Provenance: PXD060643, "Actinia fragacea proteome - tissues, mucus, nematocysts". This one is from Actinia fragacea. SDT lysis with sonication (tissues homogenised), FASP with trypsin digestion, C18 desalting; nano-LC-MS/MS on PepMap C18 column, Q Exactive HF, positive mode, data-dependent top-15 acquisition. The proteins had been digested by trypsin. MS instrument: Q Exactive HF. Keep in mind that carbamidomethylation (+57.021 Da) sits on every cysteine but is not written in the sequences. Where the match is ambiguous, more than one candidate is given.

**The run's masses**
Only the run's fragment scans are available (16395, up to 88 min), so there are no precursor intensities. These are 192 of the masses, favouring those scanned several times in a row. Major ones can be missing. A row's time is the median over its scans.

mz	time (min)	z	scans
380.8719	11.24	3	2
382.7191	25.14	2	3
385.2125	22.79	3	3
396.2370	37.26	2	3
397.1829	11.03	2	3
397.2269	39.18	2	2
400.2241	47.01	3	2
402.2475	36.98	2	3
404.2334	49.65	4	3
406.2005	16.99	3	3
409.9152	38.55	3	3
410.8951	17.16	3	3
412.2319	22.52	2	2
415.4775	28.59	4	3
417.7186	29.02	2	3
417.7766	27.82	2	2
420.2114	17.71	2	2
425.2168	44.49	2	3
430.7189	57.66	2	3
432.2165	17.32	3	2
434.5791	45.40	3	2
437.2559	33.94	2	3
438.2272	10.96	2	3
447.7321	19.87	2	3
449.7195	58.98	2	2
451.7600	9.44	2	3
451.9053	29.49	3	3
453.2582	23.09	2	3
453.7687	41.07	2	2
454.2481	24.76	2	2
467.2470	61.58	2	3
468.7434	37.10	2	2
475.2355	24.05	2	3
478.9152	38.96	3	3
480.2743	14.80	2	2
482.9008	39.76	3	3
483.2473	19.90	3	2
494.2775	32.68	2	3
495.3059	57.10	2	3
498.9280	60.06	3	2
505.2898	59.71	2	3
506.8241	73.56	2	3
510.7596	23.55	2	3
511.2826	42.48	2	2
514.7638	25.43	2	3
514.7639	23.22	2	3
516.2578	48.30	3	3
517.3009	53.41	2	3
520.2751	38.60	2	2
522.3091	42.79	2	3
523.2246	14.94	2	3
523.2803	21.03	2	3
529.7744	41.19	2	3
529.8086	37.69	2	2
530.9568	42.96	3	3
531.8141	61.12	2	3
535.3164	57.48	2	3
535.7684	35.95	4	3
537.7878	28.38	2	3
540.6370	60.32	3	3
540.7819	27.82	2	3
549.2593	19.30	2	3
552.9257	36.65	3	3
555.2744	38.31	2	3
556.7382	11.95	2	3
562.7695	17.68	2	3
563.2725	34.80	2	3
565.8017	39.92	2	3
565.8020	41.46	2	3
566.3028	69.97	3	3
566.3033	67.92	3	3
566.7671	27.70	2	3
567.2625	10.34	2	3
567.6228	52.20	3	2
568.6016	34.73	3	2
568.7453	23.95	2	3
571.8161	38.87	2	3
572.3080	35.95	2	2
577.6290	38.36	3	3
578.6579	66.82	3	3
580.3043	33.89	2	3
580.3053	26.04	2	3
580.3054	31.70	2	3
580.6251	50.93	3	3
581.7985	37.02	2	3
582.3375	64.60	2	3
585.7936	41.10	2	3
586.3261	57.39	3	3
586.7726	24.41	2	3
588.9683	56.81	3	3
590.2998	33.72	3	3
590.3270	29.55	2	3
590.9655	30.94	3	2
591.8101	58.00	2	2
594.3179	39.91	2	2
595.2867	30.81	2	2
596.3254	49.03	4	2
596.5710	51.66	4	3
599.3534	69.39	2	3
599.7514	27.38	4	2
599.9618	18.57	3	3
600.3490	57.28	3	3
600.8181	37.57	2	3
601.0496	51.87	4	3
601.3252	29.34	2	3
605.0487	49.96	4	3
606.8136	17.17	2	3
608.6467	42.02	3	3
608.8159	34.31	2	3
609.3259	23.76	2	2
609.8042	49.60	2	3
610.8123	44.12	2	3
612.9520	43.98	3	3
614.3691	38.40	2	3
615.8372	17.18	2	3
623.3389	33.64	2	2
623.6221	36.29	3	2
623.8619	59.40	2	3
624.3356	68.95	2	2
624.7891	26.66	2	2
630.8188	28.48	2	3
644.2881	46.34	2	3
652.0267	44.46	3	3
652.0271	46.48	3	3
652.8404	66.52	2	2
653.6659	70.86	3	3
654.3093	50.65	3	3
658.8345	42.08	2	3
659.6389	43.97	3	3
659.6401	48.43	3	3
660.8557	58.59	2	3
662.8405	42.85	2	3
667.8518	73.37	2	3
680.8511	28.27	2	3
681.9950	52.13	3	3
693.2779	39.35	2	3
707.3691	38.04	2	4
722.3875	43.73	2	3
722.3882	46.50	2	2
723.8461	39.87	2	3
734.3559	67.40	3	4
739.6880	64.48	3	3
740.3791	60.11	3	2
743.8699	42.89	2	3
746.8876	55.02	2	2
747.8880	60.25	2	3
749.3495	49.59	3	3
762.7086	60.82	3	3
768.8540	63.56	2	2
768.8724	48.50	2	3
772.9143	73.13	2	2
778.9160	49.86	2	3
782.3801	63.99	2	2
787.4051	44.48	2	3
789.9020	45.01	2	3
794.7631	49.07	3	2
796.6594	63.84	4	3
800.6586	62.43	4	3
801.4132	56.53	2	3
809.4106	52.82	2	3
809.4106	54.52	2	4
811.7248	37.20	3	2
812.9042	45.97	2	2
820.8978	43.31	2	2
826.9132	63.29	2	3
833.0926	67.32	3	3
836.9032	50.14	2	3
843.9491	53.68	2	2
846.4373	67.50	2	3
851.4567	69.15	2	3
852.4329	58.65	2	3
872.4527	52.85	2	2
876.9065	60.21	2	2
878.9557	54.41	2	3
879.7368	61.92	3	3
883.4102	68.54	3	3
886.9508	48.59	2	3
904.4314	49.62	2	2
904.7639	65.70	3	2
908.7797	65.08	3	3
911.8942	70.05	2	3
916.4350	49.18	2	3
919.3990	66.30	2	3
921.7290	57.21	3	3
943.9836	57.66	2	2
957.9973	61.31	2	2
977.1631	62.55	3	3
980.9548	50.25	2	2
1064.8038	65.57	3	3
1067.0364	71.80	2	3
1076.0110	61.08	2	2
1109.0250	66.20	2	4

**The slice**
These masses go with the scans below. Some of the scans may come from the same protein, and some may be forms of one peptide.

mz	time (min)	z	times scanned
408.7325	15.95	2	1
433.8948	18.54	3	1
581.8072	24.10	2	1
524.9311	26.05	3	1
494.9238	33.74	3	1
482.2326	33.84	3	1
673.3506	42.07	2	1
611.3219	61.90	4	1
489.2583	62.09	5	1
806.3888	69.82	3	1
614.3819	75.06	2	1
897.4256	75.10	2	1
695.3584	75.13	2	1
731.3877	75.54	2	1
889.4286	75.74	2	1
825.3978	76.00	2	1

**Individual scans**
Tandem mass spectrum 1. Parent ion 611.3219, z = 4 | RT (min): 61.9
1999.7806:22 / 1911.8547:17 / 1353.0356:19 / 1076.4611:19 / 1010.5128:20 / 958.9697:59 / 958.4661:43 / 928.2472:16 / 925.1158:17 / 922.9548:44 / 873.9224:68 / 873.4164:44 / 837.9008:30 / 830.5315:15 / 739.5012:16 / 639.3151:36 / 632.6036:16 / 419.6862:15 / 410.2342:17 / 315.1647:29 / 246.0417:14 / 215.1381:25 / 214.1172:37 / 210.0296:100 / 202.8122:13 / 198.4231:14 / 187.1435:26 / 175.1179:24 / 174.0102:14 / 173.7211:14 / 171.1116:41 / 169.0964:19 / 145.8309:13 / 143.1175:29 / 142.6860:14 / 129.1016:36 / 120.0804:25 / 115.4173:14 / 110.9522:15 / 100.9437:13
Annotation: y1 +R 175.1179; y8 1076.4611; y13 2+ 837.9008; y14 2+ +A 873.4164; y15 2+ +V 922.9548; y16 2+ +A 958.4661; y16 3+ 639.3151; b2 +VN 214.1172; b3 +T 315.1647; b4-H2O 410.2342; y14 2+ iso1 873.9224; y16 2+ iso1 958.9697
Peptide matches:
* VNTLVAVADELIKENYHDKDR, probability 0.90
Protein: Spectrin beta chain (LOC116290061, A0A6P8HCV3, Actinia tenebrosa)

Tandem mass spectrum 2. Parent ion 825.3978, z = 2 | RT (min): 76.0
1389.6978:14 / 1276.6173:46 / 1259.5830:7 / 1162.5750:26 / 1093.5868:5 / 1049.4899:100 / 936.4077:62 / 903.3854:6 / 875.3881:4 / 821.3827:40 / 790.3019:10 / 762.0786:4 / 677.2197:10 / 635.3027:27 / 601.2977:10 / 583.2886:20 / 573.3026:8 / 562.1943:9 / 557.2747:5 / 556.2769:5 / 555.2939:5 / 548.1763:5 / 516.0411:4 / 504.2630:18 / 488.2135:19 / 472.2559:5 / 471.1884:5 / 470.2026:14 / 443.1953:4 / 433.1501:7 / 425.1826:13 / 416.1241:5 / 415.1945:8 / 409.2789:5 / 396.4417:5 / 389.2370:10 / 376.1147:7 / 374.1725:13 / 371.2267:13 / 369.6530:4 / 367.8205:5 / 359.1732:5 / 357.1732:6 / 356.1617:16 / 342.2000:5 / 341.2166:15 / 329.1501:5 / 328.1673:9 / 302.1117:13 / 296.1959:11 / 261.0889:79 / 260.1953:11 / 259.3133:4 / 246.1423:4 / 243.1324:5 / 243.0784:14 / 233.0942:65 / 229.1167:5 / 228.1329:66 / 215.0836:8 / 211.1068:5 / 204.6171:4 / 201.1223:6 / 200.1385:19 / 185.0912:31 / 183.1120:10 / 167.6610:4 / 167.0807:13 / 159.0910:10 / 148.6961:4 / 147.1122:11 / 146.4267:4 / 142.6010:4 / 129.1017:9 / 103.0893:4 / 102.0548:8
Annotation: y1 +K 147.1122; y2 +I 260.1953; y3 +E 389.2370; y4 +D 504.2630; y5 +M 635.3027; y6 +W 821.3827; y7 +D 936.4077; y8 +I 1049.4899; y9 +I 1162.5750; y10 +N 1276.6173; y11 +I 1389.6978; b2 +EM 261.0889; b3 +I 374.1725; b4 +N 488.2135; b5 +I 601.2977; y1-H2O 129.1017; y3-H2O 371.2267; y10-NH3 1259.5830; b2-H2O 243.0784; b3-H2O 356.1617; b4-H2O 470.2026; b4-NH3 471.1884; b5-H2O 583.2886; a1 102.0548; a2 233.0942; a5 573.3026; int IN-CO 200.1385; int ID-CO 201.1223; int IN 228.1329; int ID 229.1167; int EI 243.1324; int DW 302.1117; int INI 341.2166; int IID 342.2000; int MIN 359.1732; int MDE 376.1147; int IDW 415.1945; int DWM 433.1501; int MINI 472.2559; int DWMD 548.1763; int WMDE 562.1943; imm. W 159.0910
Peptide matches:
* EMINIIDWMDEIK, probability 0.99
Protein: Spectrin beta chain (LOC116290061, A0A6P8HCV3, Actinia tenebrosa)

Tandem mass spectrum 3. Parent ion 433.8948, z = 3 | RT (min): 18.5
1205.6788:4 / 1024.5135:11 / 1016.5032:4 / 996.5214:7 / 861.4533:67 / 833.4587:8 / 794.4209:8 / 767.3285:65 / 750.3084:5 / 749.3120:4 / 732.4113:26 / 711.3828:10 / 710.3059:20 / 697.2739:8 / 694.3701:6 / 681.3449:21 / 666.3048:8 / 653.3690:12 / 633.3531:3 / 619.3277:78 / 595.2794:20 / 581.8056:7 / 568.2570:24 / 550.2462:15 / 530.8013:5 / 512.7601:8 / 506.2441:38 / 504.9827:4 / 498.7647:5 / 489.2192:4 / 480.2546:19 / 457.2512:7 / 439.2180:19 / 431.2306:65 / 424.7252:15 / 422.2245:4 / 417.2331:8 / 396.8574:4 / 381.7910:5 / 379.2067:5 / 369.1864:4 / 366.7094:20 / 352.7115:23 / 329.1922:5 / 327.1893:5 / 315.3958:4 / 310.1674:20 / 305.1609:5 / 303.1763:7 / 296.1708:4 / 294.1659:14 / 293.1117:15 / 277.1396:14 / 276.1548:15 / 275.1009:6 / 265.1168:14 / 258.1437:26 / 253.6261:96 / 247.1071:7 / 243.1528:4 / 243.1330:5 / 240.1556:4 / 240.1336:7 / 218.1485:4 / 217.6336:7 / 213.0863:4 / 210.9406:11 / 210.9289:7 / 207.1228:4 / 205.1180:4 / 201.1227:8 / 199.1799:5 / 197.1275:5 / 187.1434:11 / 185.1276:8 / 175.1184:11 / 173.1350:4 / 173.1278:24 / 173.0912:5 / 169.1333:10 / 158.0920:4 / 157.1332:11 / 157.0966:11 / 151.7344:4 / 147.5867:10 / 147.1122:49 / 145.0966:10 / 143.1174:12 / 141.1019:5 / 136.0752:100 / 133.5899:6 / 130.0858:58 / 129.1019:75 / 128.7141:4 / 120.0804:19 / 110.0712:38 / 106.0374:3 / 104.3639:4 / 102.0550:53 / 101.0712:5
Annotation: y1 +K 147.1122; y2 +E 276.1548; y3 +Y 439.2180; y4 +E 568.2570; y5 +I 681.3449; y6 +L 794.4209; y9 2+ +RPD 581.8056; b2 +HR 294.1659; b2 2+ 147.5867; b4 +PD 506.2441; b4 2+ 253.6261; b5 +L 619.3277; b5 2+ 310.1674; b6 +I 732.4113; b6 2+ 366.7094; b7 +E 861.4533; b7 2+ 431.2306; b8 +Y 1024.5135; b8 2+ 512.7601; y1-H2O 129.1019; y1-NH3 130.0858; y2-H2O 258.1437; y4-H2O 550.2462; b2-NH3 277.1396; b4-NH3 489.2192; b7-H2O 2+ 422.2245; a7 833.4587; a8 996.5214; int PD 213.0863; int IE 243.1330; int EY-CO 265.1168; int EY-H2O 275.1009; int EY 293.1117; int RPD 369.1864; imm. E 102.0550; imm. H 110.0712; imm. Y 136.0752
Peptide matches:
* HRPDLIEYEK, probability 0.99
Protein: Spectrin beta chain (LOC116290061, A0A6P8HCV3, Actinia tenebrosa)

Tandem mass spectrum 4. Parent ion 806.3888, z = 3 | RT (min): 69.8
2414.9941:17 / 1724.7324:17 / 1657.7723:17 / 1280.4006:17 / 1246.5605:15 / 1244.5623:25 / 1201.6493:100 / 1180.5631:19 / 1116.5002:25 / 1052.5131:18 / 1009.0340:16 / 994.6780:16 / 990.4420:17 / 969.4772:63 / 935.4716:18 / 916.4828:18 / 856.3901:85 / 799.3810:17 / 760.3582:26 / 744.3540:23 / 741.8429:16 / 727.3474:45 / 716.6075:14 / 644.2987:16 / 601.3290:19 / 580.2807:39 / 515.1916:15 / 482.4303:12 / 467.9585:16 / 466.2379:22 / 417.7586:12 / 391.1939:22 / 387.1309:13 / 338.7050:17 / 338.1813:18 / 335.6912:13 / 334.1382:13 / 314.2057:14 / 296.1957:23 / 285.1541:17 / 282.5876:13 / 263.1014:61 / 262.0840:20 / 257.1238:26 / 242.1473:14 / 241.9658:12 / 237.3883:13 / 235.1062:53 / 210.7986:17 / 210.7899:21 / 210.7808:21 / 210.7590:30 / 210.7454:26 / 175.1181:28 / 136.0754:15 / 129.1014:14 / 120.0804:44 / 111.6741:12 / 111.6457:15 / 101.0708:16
Annotation: y1 +R 175.1181; y2 +Y 338.1813; y3 +Q 466.2379; y4 +N 580.2807; y5 +F 727.3474; y6 +E 856.3901; y7 +L 969.4772; y8 +M[+15.9949] 1116.5002; y9 +Q 1244.5623; b2 +DF 263.1014; b3 +A 334.1382; y8-CH4SO 1052.5131; y9-CH4SO 1180.5631; y11-H2O 2+ 741.8429; b6-H2O 644.2987; b7-NH3 744.3540; a2 235.1062; int QQ 257.1238; int GVQ 285.1541; int TLV-H2O 296.1957; int TLV 314.2057; imm. Q 101.0708; imm. F 120.0804; imm. Y 136.0754
Peptide matches:
* DFANTLVGVQQQM[+15.9949]LEFNQYR, probability 0.99
Protein: Spectrin beta chain (LOC116290061, A0A6P8HCV3, Actinia tenebrosa)

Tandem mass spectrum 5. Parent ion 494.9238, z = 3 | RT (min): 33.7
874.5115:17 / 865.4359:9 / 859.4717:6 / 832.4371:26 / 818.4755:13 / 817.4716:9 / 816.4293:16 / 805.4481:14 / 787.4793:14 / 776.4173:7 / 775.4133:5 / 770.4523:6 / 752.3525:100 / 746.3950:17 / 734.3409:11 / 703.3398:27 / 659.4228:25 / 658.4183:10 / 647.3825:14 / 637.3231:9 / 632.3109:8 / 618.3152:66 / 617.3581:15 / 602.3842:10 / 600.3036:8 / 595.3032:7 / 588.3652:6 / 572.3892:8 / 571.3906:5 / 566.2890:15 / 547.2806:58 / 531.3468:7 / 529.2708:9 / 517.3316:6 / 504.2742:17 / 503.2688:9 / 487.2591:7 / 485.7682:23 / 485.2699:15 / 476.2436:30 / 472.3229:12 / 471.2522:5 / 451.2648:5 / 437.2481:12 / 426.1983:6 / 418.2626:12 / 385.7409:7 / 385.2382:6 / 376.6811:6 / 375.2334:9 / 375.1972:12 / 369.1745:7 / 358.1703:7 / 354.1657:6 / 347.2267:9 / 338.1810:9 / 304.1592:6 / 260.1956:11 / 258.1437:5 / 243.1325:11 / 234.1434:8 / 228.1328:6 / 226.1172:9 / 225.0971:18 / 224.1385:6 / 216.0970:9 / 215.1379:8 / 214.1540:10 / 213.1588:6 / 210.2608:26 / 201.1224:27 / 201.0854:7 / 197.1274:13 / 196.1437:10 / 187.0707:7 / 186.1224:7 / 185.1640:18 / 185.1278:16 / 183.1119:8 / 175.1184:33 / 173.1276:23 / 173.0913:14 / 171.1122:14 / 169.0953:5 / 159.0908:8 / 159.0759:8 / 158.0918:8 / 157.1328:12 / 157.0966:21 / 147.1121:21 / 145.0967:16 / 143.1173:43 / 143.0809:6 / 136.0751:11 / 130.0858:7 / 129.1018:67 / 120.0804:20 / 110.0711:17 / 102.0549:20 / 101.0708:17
Annotation: y1 +R 175.1184; y2 +E 304.1592; y3 +A 375.1972; y4 +T 476.2436; y5 +A 547.2806; y6 +A 618.3152; b2 +HS 225.0971; b3 +L 338.1810; b4 +V 437.2481; b5 +E 566.2890; b6 +A 637.3231; b7 +D 752.3525; b7 2+ 376.6811; b8 +I 865.4359; y1-NH3 158.0918; y3-NH3 358.1703; y5-H2O 529.2708; y6-H2O 600.3036; b7-H2O 734.3409; imm. E 102.0549; imm. H 110.0711
Peptide matches:
* HSLVEADIAATAER, probability 0.99
Protein: Spectrin beta chain (LOC116290061, A0A6P8HCV3, Actinia tenebrosa)

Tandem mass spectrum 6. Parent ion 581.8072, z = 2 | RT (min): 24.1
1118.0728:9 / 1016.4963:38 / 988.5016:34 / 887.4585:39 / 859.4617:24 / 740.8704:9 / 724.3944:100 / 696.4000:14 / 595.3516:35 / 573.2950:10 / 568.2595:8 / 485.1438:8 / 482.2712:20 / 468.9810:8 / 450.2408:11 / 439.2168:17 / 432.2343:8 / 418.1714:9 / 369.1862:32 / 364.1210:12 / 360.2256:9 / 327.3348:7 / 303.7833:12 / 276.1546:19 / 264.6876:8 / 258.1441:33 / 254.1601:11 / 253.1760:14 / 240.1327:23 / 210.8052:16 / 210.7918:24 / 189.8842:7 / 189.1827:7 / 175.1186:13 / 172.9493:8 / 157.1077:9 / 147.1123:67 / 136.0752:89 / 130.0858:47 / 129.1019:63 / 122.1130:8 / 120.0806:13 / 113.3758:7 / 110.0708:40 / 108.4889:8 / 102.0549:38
Against scan 3, this peptide measures about 137.06 Da lighter. Recurring here: scan 3's y1, y2, y3 and y4. Moved by the same mass: scan 3's b4 to 369.1862 (b3 here), b5 to 482.2712 (b4 here), b6 to 595.3516 (b5 here), b7 to 724.3944 (b6 here), b8 to 887.4585 (b7 here).
Annotation: y1 +K 147.1123; y2 +E 276.1546; y3 +Y 439.2168; y4 +E 568.2595; b2 +RP 254.1601; b3 +D 369.1862; b4 +L 482.2712; b5 +I 595.3516; b6 +E 724.3944; b7 +Y 887.4585; b8 +E 1016.4963; y1-H2O 129.1019; y1-NH3 130.0858; y2-H2O 258.1441; y8-H2O 988.5016; a6 696.4000; a7 859.4617; p-NH3 2+ 573.2950; imm. E 102.0549; imm. Y 136.0752
Peptide matches:
* RPDLIEYEK, probability 0.99
Protein: Spectrin beta chain (LOC116290061, A0A6P8HCV3, Actinia tenebrosa)

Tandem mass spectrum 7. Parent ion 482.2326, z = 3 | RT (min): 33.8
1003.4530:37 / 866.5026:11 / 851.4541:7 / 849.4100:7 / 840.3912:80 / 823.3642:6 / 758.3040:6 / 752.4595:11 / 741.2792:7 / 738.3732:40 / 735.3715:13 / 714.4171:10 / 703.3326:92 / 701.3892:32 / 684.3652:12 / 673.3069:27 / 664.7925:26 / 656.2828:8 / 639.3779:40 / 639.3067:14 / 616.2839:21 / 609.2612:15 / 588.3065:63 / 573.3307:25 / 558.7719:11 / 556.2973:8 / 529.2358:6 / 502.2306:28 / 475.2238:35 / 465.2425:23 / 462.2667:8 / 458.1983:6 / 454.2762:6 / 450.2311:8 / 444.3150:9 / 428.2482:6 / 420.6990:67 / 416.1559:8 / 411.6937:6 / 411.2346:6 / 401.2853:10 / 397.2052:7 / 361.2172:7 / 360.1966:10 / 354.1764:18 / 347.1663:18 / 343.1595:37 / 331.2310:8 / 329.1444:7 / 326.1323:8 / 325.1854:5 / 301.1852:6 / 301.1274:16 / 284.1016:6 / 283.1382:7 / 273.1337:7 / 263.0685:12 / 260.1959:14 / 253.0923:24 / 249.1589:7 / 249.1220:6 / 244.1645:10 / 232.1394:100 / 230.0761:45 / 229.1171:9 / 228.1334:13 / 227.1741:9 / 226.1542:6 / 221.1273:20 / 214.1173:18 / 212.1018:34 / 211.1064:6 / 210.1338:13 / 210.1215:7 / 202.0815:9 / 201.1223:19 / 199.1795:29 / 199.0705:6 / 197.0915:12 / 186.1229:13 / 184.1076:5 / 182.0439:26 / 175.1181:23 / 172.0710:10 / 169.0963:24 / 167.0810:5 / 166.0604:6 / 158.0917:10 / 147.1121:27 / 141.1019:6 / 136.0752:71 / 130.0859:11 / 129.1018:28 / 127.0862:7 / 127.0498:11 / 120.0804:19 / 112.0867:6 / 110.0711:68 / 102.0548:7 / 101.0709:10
Annotation: y1 +R 175.1181; y2 +G 232.1394; y3 +D 347.1663; y4 +Q 475.2238; y5 +L 588.3065; y6 +D 703.3326; y7 +H 840.3912; y7 2+ 420.6990; y8 +Y 1003.4530; y8 2+ 502.2306; y9 2+ +L 558.7719; y10 2+ +D 616.2839; y11 2+ +N 673.3069; b2 +VN 214.1173; b3 +D 329.1444; y1-NH3 158.0917; y4-NH3 458.1983; y7-NH3 823.3642; y7-H2O 2+ 411.6937; y11-NH3 2+ 664.7925; b2-NH3 197.0915; a2 186.1229; int DL-CO 201.1223; int ND-CO 202.0815; int DL 229.1171; int ND 230.0761; int HD 253.0923; int YH-CO 273.1337; int YH 301.1274; int NDL 343.1595; int YHD 416.1559; int DLYH 529.2358; imm. Q 101.0709; imm. H 110.0711; imm. R-NH3 112.0867; imm. Y 136.0752
Peptide matches:
* VNDLYHDLQDGR, probability 0.99
Protein: Spectrin beta chain (LOC116290061, A0A6P8HCV3, Actinia tenebrosa)

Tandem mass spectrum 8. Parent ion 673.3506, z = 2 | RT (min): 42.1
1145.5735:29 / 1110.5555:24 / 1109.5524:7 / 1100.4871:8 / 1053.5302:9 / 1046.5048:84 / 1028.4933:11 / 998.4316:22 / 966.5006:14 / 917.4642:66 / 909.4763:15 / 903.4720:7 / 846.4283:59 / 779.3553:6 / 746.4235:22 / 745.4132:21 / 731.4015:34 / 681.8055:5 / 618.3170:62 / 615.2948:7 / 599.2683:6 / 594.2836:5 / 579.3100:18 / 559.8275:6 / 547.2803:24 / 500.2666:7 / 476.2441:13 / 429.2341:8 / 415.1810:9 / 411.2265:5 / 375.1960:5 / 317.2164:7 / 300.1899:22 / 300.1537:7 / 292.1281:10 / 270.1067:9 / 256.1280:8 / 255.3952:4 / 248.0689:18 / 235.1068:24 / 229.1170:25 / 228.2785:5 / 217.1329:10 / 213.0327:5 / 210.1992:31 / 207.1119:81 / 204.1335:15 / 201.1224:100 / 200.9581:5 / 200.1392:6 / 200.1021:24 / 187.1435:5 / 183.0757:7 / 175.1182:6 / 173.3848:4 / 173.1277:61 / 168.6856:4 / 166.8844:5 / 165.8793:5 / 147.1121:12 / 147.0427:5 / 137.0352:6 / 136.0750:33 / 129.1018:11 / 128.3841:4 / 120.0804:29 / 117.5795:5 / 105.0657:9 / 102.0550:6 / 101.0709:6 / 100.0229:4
Compared with scan 5, this peptide measures about 137.06 Da lighter. Shared peaks include that scan's y1, y3, y4, y5 and y6. Shifted by that mass: that scan's b3 to 201.1224 (b2 here), b4 to 300.1899 (b3 here), b5 to 429.2341 (b4 here), b6 to 500.2666 (b5 here), b7 to 615.2948 (b6 here).
Annotation: y1 +R 175.1182; y3 +AE 375.1960; y4 +T 476.2441; y5 +A 547.2803; y6 +A 618.3170; y7 +I 731.4015; y8 +D 846.4283; y9 +A 917.4642; y10 +E 1046.5048; y11 +V 1145.5735; b2 +SL 201.1224; b3 +V 300.1899; b4 +E 429.2341; b5 +A 500.2666; b6 +D 615.2948; y10-H2O 1028.4933; a2 173.1277; int VE 229.1170; int VEA 300.1537; int VEAD 415.1810; imm. E 102.0550
Peptide matches:
* SLVEADIAATAER, probability 0.99
Protein: Spectrin beta chain (LOC116290061, A0A6P8HCV3, Actinia tenebrosa)

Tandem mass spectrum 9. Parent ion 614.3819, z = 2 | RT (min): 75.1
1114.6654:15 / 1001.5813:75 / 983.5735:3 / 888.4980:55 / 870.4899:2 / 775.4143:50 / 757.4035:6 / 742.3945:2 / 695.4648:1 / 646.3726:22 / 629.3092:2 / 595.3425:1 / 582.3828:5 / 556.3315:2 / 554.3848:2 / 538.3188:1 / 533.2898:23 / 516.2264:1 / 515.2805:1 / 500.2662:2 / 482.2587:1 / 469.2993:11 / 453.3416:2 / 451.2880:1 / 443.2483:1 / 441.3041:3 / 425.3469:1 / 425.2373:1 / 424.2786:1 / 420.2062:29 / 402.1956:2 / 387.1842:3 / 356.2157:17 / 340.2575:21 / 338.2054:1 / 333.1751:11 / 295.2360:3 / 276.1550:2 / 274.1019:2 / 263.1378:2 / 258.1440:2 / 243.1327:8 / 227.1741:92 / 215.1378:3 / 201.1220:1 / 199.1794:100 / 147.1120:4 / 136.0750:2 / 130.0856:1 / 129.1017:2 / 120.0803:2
Annotation: y1 +K 147.1120; y2 +E 276.1550; y3 +G 333.1751; y4 +S 420.2062; y5 +L 533.2898; y6 +I 646.3726; y7 +E 775.4143; y8 +L 888.4980; y9 +L 1001.5813; y10 +L 1114.6654; b2 +IL 227.1741; b3 +L 340.2575; b4 +L 453.3416; b5 +E 582.3828; b6 +I 695.4648; y1-H2O 129.1017; y1-NH3 130.0856; y2-H2O 258.1440; y4-H2O 402.1956; y5-H2O 515.2805; y7-H2O 757.4035; y8-H2O 870.4899; y9-H2O 983.5735; a2 199.1794; a4 425.3469; a5 554.3848; int LS 201.1220; int LE-CO 215.1378; int LE 243.1327; int SGE 274.1019; int LLE-H2O 338.2054; int LLE 356.2157; int LSGE 387.1842; int EILS 443.2483; int LLLE 469.2993
Peptide matches:
* ILLLEILSGEK, probability 0.99
Protein: Spectrin beta chain (LOC116290061, A0A6P8HCV3, Actinia tenebrosa)

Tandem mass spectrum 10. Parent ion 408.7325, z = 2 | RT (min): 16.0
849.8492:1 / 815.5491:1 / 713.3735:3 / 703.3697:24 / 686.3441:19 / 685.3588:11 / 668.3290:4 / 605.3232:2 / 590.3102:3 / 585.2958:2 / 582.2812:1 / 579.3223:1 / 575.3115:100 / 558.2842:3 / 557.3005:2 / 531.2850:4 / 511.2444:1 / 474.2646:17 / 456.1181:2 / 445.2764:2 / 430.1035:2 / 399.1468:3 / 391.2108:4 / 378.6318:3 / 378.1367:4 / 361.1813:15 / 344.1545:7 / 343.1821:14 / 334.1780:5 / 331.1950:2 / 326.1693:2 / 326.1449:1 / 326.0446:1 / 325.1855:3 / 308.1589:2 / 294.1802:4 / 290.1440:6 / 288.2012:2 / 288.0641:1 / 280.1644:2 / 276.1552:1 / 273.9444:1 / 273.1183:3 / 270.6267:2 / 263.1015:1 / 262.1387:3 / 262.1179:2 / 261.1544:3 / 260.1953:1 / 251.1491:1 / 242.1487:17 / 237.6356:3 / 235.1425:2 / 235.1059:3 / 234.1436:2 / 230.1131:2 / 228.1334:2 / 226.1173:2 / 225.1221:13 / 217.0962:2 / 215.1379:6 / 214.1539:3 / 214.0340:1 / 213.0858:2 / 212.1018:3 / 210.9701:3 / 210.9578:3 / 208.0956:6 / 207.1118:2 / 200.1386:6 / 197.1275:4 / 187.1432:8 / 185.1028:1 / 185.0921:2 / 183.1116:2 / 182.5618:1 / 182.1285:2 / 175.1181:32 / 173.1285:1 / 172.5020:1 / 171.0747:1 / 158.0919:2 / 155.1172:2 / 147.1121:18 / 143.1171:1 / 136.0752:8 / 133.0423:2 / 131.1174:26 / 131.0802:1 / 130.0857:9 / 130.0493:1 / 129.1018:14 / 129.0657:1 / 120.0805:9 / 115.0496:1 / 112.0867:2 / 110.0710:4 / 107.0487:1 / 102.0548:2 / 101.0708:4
Annotation: y1 +R 175.1181; y2 +D 290.1440; y3 +A 361.1813; y4 +L 474.2646; y4 2+ 237.6356; y5 +T 575.3115; y6 +Q 703.3697; b2 +IQ 242.1487; y1-NH3 158.0919; y2-NH3 273.1183; y3-NH3 344.1545; y5-H2O 557.3005; y5-NH3 558.2842; y6-H2O 685.3588; y6-NH3 686.3441; y6-H2O 2+ 343.1821; b2-NH3 225.1221; b3-H2O 325.1855; b3-NH3 326.1693; a2 214.1539; int TL-CO 187.1432; int TL-H2O 197.1275; int QT-H2O 212.1018; int TL 215.1379; int QT 230.1131; imm. Q 101.0708; imm. R-NH3 112.0867
Peptide matches:
* IQTLADR, probability 0.99
Protein: Spectrin beta chain (LOC116290061, A0A6P8HCV3, Actinia tenebrosa)

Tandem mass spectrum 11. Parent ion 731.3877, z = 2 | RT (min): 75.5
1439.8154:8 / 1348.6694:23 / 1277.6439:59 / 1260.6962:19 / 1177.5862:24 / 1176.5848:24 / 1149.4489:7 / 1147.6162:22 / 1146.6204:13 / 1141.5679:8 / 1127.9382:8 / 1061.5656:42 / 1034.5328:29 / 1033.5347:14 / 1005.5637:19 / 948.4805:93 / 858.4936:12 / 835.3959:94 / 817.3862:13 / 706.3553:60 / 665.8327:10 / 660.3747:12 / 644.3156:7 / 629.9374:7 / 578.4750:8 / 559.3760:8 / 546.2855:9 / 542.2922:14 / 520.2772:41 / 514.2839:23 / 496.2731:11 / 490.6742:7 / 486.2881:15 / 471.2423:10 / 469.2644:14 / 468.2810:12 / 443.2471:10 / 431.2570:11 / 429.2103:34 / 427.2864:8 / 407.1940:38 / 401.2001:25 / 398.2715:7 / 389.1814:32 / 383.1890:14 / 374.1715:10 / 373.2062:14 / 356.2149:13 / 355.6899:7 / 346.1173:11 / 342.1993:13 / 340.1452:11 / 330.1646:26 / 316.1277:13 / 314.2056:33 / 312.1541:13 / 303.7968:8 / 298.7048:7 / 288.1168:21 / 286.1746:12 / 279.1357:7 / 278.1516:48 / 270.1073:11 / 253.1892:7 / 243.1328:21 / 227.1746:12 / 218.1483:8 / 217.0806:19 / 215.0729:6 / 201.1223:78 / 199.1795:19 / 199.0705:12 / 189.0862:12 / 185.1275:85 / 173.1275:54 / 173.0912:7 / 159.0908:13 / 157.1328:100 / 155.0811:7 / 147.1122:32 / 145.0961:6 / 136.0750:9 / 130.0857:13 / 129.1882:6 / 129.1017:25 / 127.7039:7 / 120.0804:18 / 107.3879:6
Annotation: y1 +K 147.1122; y2 +M 278.1516; y3 +E 407.1940; y4 +I 520.2772; y5 +W 706.3553; y6 +E 835.3959; y7 +L 948.4805; y8 +L 1061.5656; y9 +D 1176.5848; y10 +T 1277.6439; y11 +A 1348.6694; b2 +LA 185.1275; b3 +T 286.1746; b4 +D 401.2001; b5 +L 514.2839; y1-H2O 129.1017; y1-NH3 130.0857; y3-H2O 389.1814; y6-H2O 817.3862; y11-H2O 2+ 665.8327; b4-H2O 383.1890; b5-H2O 496.2731; a2 157.1328; a4 373.2062; a5 486.2881; int AT-CO 145.0961; int AT-H2O 155.0811; int AT 173.0912; int TD-CO 189.0862; int TD-H2O 199.0705; int LL-CO 199.1795; int TD 217.0806; int LL 227.1746; int LE 243.1328; int ATD-H2O 270.1073; int ATD 288.1168; int TDL-H2O 312.1541; int EW 316.1277; int TDL 330.1646; int DLL 342.1993; int LLE 356.2149; int IEM 374.1715; int LEW 429.2103; int TDLL 443.2471; int DLLE 471.2423; int LLEW 542.2922; imm. W 159.0908; y9 iso1 1177.5862
Peptide matches:
* LATDLLEWIEMK, probability 0.99
Protein: Spectrin beta chain (LOC116290061, A0A6P8HCV3, Actinia tenebrosa)

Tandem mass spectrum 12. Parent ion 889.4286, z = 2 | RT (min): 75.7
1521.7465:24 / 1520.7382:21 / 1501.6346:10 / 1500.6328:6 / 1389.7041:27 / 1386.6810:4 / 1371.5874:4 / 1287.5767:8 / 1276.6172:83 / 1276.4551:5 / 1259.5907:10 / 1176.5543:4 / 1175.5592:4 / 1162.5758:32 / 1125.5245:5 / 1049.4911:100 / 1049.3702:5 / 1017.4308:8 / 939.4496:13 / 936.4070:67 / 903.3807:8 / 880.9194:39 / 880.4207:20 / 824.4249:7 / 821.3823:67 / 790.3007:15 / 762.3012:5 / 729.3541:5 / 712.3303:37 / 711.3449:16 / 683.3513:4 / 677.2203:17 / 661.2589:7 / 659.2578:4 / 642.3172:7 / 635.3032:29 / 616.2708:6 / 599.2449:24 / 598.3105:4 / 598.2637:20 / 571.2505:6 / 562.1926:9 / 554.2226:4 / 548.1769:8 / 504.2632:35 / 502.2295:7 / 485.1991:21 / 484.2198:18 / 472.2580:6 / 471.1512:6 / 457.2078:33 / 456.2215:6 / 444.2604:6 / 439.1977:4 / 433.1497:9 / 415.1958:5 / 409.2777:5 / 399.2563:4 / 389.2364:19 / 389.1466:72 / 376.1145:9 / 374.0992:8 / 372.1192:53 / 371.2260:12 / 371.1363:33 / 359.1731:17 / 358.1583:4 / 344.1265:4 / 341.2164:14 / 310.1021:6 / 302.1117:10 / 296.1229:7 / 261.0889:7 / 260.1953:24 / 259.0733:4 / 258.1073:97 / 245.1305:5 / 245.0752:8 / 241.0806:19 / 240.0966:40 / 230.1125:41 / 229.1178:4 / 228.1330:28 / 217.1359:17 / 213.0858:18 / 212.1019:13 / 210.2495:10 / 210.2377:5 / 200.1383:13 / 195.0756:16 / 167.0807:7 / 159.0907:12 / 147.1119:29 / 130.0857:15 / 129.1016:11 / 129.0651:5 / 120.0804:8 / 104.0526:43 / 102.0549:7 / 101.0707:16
Against scan 2, the neutral mass is about 128.06 Da heavier. The peaks in common include scan 2's y4, y5, y6, y7, y8, y9, y10 and y11. Shifted by that mass: that scan's b2 to 389.1466 (b3 here), b3 to 502.2295 (b4 here), b4 to 616.2708 (b5 here), b5 to 729.3541 (b6 here).
Annotation: y1 +K 147.1119; y2 +I 260.1953; y3 +E 389.2364; y4 +D 504.2632; y5 +M 635.3032; y6 +W 821.3823; y7 +D 936.4070; y8 +I 1049.4911; y9 +I 1162.5758; y10 +N 1276.6172; y11 +I 1389.7041; y12 +M 1520.7382; b2 +QE 258.1073; b3 +M 389.1466; b4 +I 502.2295; b5 +N 616.2708; b6 +I 729.3541; y1-H2O 129.1016; y1-NH3 130.0857; y3-H2O 371.2260; y10-NH3 1259.5907; b2-H2O 240.0966; b2-NH3 241.0806; b3-H2O 371.1363; b3-NH3 372.1192; b4-H2O 484.2198; b4-NH3 485.1991; b5-H2O 598.2637; b5-NH3 599.2449; b6-H2O 711.3449; b6-NH3 712.3303; b7-H2O 824.4249; b8-H2O 939.4496; b9-H2O 1125.5245; b11-H2O 1371.5874; b12-H2O 1500.6328; b12-NH3 1501.6346; a1 101.0707; a2 230.1125; p-H2O 2+ 880.4207; int IN-CO 200.1383; int MI-CO 217.1359; int IN 228.1330; int ID 229.1178; int DE 245.0752; int MI 245.1305; int EM 261.0889; int DW 302.1117; int INI 341.2164; int DEI 358.1583; int MIN 359.1731; int MDE 376.1145; int IDW 415.1958; int DWM 433.1497; int MINI 472.2580; int DWMD 548.1769; int WMDE 562.1926; imm. E 102.0549; imm. M 104.0526; imm. W 159.0907; p-H2O 2+ iso1 880.9194; y12 iso1 1521.7465
Peptide matches:
* QEMINIIDWMDEIK, probability 0.99
Protein: Spectrin beta chain (LOC116290061, A0A6P8HCV3, Actinia tenebrosa)

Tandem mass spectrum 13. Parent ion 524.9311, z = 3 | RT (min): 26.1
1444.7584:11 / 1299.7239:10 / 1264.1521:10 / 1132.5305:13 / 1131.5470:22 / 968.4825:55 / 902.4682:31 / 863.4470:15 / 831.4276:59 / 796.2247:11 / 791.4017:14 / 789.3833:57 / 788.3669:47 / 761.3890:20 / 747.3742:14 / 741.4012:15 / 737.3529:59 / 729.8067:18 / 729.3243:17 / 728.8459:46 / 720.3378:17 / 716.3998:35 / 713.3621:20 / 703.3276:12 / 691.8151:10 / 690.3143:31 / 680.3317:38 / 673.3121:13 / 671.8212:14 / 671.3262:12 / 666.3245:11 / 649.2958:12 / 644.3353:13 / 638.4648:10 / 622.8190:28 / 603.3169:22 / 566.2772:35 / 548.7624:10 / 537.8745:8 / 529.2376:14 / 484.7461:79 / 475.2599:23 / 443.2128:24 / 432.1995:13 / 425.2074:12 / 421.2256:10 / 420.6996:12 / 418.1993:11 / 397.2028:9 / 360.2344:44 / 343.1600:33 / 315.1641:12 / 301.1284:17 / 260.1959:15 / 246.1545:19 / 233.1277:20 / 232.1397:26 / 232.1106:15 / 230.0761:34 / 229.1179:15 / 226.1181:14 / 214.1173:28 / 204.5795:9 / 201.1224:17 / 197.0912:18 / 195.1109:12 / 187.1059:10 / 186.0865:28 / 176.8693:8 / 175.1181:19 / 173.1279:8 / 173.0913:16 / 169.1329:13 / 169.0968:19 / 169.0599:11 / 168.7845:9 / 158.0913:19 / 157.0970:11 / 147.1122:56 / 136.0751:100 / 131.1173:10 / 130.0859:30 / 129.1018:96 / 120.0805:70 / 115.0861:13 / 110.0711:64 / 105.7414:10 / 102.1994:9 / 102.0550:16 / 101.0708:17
Compared with scan 7, the neutral mass is about 128.10 Da heavier. The peaks in common include scan 7's b2. Shifted by that mass: scan 7's y2 to 360.2344 (y3 here), y3 to 475.2599 (y4 here), y4 to 603.3169 (y5 here), y5 to 716.3998 (y6 here), y6 to 831.4276 (y7 here).
Annotation: y1 +K 147.1122; y3 +GR 360.2344; y4 +D 475.2599; y5 +Q 603.3169; y6 +L 716.3998; y7 +D 831.4276; y8 +H 968.4825; y8 2+ 484.7461; y9 +Y 1131.5470; y9 2+ 566.2772; y10 2+ +L 622.8190; y11 2+ +D 680.3317; y12 2+ +N 737.3529; b2 +VN 214.1173; y1-H2O 129.1018; y1-NH3 130.0859; y11-H2O 2+ 671.3262; y11-NH3 2+ 671.8212; y12-NH3 2+ 728.8459; b2-NH3 197.0912; int DL-CO 201.1224; int DL 229.1179; int ND 230.0761; int YH 301.1284; int NDL 343.1600; int DLYH 529.2376; imm. Q 101.0708; imm. H 110.0711; imm. Y 136.0751
Peptide matches:
* VNDLYHDLQDGRK, probability 0.99
Protein: Spectrin beta chain (LOC116290061, A0A6P8HCV3, Actinia tenebrosa)

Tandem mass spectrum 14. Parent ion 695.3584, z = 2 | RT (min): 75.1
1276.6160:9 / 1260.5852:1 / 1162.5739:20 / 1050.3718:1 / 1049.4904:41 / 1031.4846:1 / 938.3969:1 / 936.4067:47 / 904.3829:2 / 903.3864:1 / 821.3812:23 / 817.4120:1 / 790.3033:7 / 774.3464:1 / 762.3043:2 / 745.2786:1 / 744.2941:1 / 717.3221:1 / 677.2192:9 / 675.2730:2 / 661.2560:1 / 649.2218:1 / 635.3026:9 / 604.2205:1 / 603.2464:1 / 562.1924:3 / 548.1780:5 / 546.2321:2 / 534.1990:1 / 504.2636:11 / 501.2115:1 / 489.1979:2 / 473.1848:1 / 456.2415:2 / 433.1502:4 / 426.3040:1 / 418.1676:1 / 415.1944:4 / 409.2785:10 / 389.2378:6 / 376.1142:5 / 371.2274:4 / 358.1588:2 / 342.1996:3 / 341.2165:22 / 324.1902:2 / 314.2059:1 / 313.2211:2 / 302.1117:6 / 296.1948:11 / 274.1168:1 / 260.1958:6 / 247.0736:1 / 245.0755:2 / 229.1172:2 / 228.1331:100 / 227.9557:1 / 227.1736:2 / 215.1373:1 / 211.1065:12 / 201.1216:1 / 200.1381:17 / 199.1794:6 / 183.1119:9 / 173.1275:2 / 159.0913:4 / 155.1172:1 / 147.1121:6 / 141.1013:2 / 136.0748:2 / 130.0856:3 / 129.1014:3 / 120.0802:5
Relative to scan 2, this peptide measures about 260.08 Da lighter. Shared peaks include scan 2's y3, y4, y5, y6, y7, y8, y9 and y10. Shifted by that mass: scan 2's b4 to 228.1331 (b2 here), b5 to 341.2165 (b3 here).
Annotation: y1 +K 147.1121; y2 +I 260.1958; y3 +E 389.2378; y4 +D 504.2636; y5 +M 635.3026; y6 +W 821.3812; y7 +D 936.4067; y8 +I 1049.4904; y9 +I 1162.5739; y10 +N 1276.6160; b2 +IN 228.1331; b3 +I 341.2165; y1-H2O 129.1014; y1-NH3 130.0856; y3-H2O 371.2274; y8-H2O 1031.4846; b2-NH3 211.1065; b3-NH3 324.1902; a2 200.1381; a3 313.2211; int II-CO 199.1794; int ID-CO 201.1216; int II 227.1736; int ID 229.1172; int DE 245.0755; int MD 247.0736; int DW-CO 274.1168; int DW 302.1117; int IID 342.1996; int DEI 358.1588; int MDE 376.1142; int IDW 415.1944; int DWM 433.1502; int NIID 456.2415; int MDEI 489.1979; int IDWM 546.2321; int DWMD 548.1780; int WMDE 562.1924; imm. W 159.0913
Peptide matches:
* INIIDWMDEIK, probability 0.99
Protein: Spectrin beta chain (LOC116290061, A0A6P8HCV3, Actinia tenebrosa)

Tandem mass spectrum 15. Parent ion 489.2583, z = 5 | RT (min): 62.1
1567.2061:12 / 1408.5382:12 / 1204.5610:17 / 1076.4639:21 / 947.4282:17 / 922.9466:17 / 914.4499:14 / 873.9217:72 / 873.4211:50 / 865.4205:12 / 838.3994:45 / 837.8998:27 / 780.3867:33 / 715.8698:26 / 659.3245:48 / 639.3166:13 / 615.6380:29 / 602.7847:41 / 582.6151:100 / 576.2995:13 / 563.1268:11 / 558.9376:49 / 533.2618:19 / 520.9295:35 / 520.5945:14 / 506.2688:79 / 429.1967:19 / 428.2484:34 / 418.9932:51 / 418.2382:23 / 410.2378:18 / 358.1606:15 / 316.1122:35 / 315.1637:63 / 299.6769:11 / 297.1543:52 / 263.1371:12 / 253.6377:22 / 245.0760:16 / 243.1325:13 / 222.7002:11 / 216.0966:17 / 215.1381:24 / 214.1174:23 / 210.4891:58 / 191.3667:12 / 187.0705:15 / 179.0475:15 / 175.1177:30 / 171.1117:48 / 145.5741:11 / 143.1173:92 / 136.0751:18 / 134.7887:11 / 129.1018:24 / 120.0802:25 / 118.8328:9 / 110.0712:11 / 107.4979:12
Same neutral mass as scan 1, at another charge and at about the same time. Shared peaks include scan 1's b2, b3, y1, y8, y13 2+, y14 2+, y15 2+ and y16 3+.
Annotation: y1 +R 175.1177; y2 2+ +D 145.5741; y3 +K 418.2382; y4 +D 533.2618; y7 +NYH 947.4282; y8 +E 1076.4639; y9 +K 1204.5610; y9 2+ 602.7847; y10 2+ +I 659.3245; y11 2+ +L 715.8698; y12 2+ +E 780.3867; y12 3+ 520.5945; y13 2+ +D 837.8998; y13 3+ 558.9376; y14 2+ +A 873.4211; y14 3+ 582.6151; y15 2+ +V 922.9466; y15 3+ 615.6380; y16 3+ +A 639.3166; b2 +VN 214.1174; b3 +T 315.1637; b4 +L 428.2484; y15-NH3 2+ 914.4499; b3-H2O 297.1543; b4-H2O 410.2378; int VA-CO 143.1173; int VA 171.1117; int AD 187.0705; int TL 215.1381; int NT 216.0966; int EL 243.1325; int DE 245.0760; int ADE 316.1122; int DEL 358.1606; int ADEL 429.1967; imm. H 110.0712; imm. Y 136.0751; y13 2+ iso1 838.3994; y14 2+ iso1 873.9217
Peptide matches:
* VNTLVAVADELIKENYHDKDR, probability 0.99
Protein: Spectrin beta chain (LOC116290061, A0A6P8HCV3, Actinia tenebrosa)

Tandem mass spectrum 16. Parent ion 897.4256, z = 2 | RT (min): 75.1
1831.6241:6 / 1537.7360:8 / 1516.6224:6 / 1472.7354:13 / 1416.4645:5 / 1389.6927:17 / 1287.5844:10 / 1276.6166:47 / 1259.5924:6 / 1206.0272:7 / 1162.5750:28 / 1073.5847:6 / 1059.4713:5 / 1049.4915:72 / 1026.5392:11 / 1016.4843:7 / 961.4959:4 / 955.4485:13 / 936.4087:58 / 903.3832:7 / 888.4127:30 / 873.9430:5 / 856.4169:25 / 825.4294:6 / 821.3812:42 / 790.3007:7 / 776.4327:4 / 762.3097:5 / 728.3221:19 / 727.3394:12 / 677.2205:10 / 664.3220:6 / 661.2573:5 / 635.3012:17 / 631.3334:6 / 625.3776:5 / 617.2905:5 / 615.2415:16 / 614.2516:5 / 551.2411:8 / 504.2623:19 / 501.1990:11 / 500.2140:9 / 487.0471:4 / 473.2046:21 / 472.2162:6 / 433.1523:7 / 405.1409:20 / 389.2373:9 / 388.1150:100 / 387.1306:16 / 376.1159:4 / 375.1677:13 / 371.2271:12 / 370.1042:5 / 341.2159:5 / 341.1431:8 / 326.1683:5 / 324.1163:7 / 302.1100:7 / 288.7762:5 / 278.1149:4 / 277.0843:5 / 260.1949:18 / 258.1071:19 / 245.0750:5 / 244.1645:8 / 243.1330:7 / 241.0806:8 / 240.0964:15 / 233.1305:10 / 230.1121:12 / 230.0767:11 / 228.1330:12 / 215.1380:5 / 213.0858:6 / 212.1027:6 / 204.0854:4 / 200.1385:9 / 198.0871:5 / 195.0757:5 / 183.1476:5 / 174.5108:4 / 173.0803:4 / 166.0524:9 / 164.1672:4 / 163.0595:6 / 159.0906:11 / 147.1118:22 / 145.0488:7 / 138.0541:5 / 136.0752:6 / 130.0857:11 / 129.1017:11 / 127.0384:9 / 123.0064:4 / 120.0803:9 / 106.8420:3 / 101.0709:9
Relative to scan 12, the neutral mass is about 15.99 Da heavier. Shared peaks include that scan's y4, y5, y6, y7, y8, y9, y10 and y11. Shifted by that mass: scan 12's b3 to 405.1409.
Annotation: y1 +K 147.1118; y2 +I 260.1949; y3 +E 389.2373; y4 +D 504.2623; y5 +M 635.3012; y6 +W 821.3812; y7 +D 936.4087; y8 +I 1049.4915; y9 +I 1162.5750; y10 +N 1276.6166; y11 +I 1389.6927; b2 +QE 258.1071; b3 +M[+15.9949] 405.1409; y1-H2O 129.1017; y1-NH3 130.0857; y3-H2O 371.2271; y5-H2O 617.2905; y10-NH3 1259.5924; y12-CH4SO 1472.7354; b2-H2O 240.0964; b2-NH3 241.0806; b3-CH4SO 341.1431; b3-H2O 387.1306; b3-NH3 388.1150; b4-H2O 500.2140; b4-NH3 501.1990; b5-H2O 614.2516; b5-NH3 615.2415; b6-H2O 727.3394; b6-NH3 728.3221; b8-H2O 955.4485; b12-H2O 1516.6224; a1 101.0709; a2 230.1121; p-H2O 2+ 888.4127; int IN-CO 200.1385; int EI-CO 215.1380; int IN 228.1330; int EI 243.1330; int DE 245.0750; int EM[+15.9949] 277.0843; int DW 302.1100; int INI 341.2159; int M[+15.9949]IN 375.1677; int MDE 376.1159; int DWM 433.1523; imm. W 159.0906
Peptide matches:
* QEM[+15.9949]INIIDWMDEIK, probability 0.99
Protein: Spectrin beta chain (LOC116290061, A0A6P8HCV3, Actinia tenebrosa)

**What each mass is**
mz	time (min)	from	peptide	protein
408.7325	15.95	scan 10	IQTLADR	Spectrin beta chain (A0A6P8HCV3)
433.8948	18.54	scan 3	HRPDLIEYEK	Spectrin beta chain (A0A6P8HCV3)
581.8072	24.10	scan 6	RPDLIEYEK	Spectrin beta chain (A0A6P8HCV3)
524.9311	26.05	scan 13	VNDLYHDLQDGRK	Spectrin beta chain (A0A6P8HCV3)
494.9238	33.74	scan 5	HSLVEADIAATAER	Spectrin beta chain (A0A6P8HCV3)
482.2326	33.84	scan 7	VNDLYHDLQDGR	Spectrin beta chain (A0A6P8HCV3)
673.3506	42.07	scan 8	SLVEADIAATAER	Spectrin beta chain (A0A6P8HCV3)
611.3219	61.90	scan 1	VNTLVAVADELIKENYHDKDR	Spectrin beta chain (A0A6P8HCV3)
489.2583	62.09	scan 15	VNTLVAVADELIKENYHDKDR	Spectrin beta chain (A0A6P8HCV3)
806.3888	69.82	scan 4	DFANTLVGVQQQM[+15.9949]LEFNQYR	Spectrin beta chain (A0A6P8HCV3)
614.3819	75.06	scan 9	ILLLEILSGEK	Spectrin beta chain (A0A6P8HCV3)
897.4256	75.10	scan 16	QEM[+15.9949]INIIDWMDEIK	Spectrin beta chain (A0A6P8HCV3)
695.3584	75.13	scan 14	INIIDWMDEIK	Spectrin beta chain (A0A6P8HCV3)
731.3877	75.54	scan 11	LATDLLEWIEMK	Spectrin beta chain (A0A6P8HCV3)
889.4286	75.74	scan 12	QEMINIIDWMDEIK	Spectrin beta chain (A0A6P8HCV3)
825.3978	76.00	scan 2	EMINIIDWMDEIK	Spectrin beta chain (A0A6P8HCV3)

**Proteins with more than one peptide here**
- Scans 1, 2, 3, 4, 5, 6, 7, 8, 9, 10, 11, 12, 13, 14, 15 and 16: 14 peptides of Spectrin beta chain (LOC116290061, A0A6P8HCV3, Actinia tenebrosa). These scans cover residues 113-125, 127-137, 252-261, 347-385, 515-535, 572-585 and 607-620 of its 2363 residues.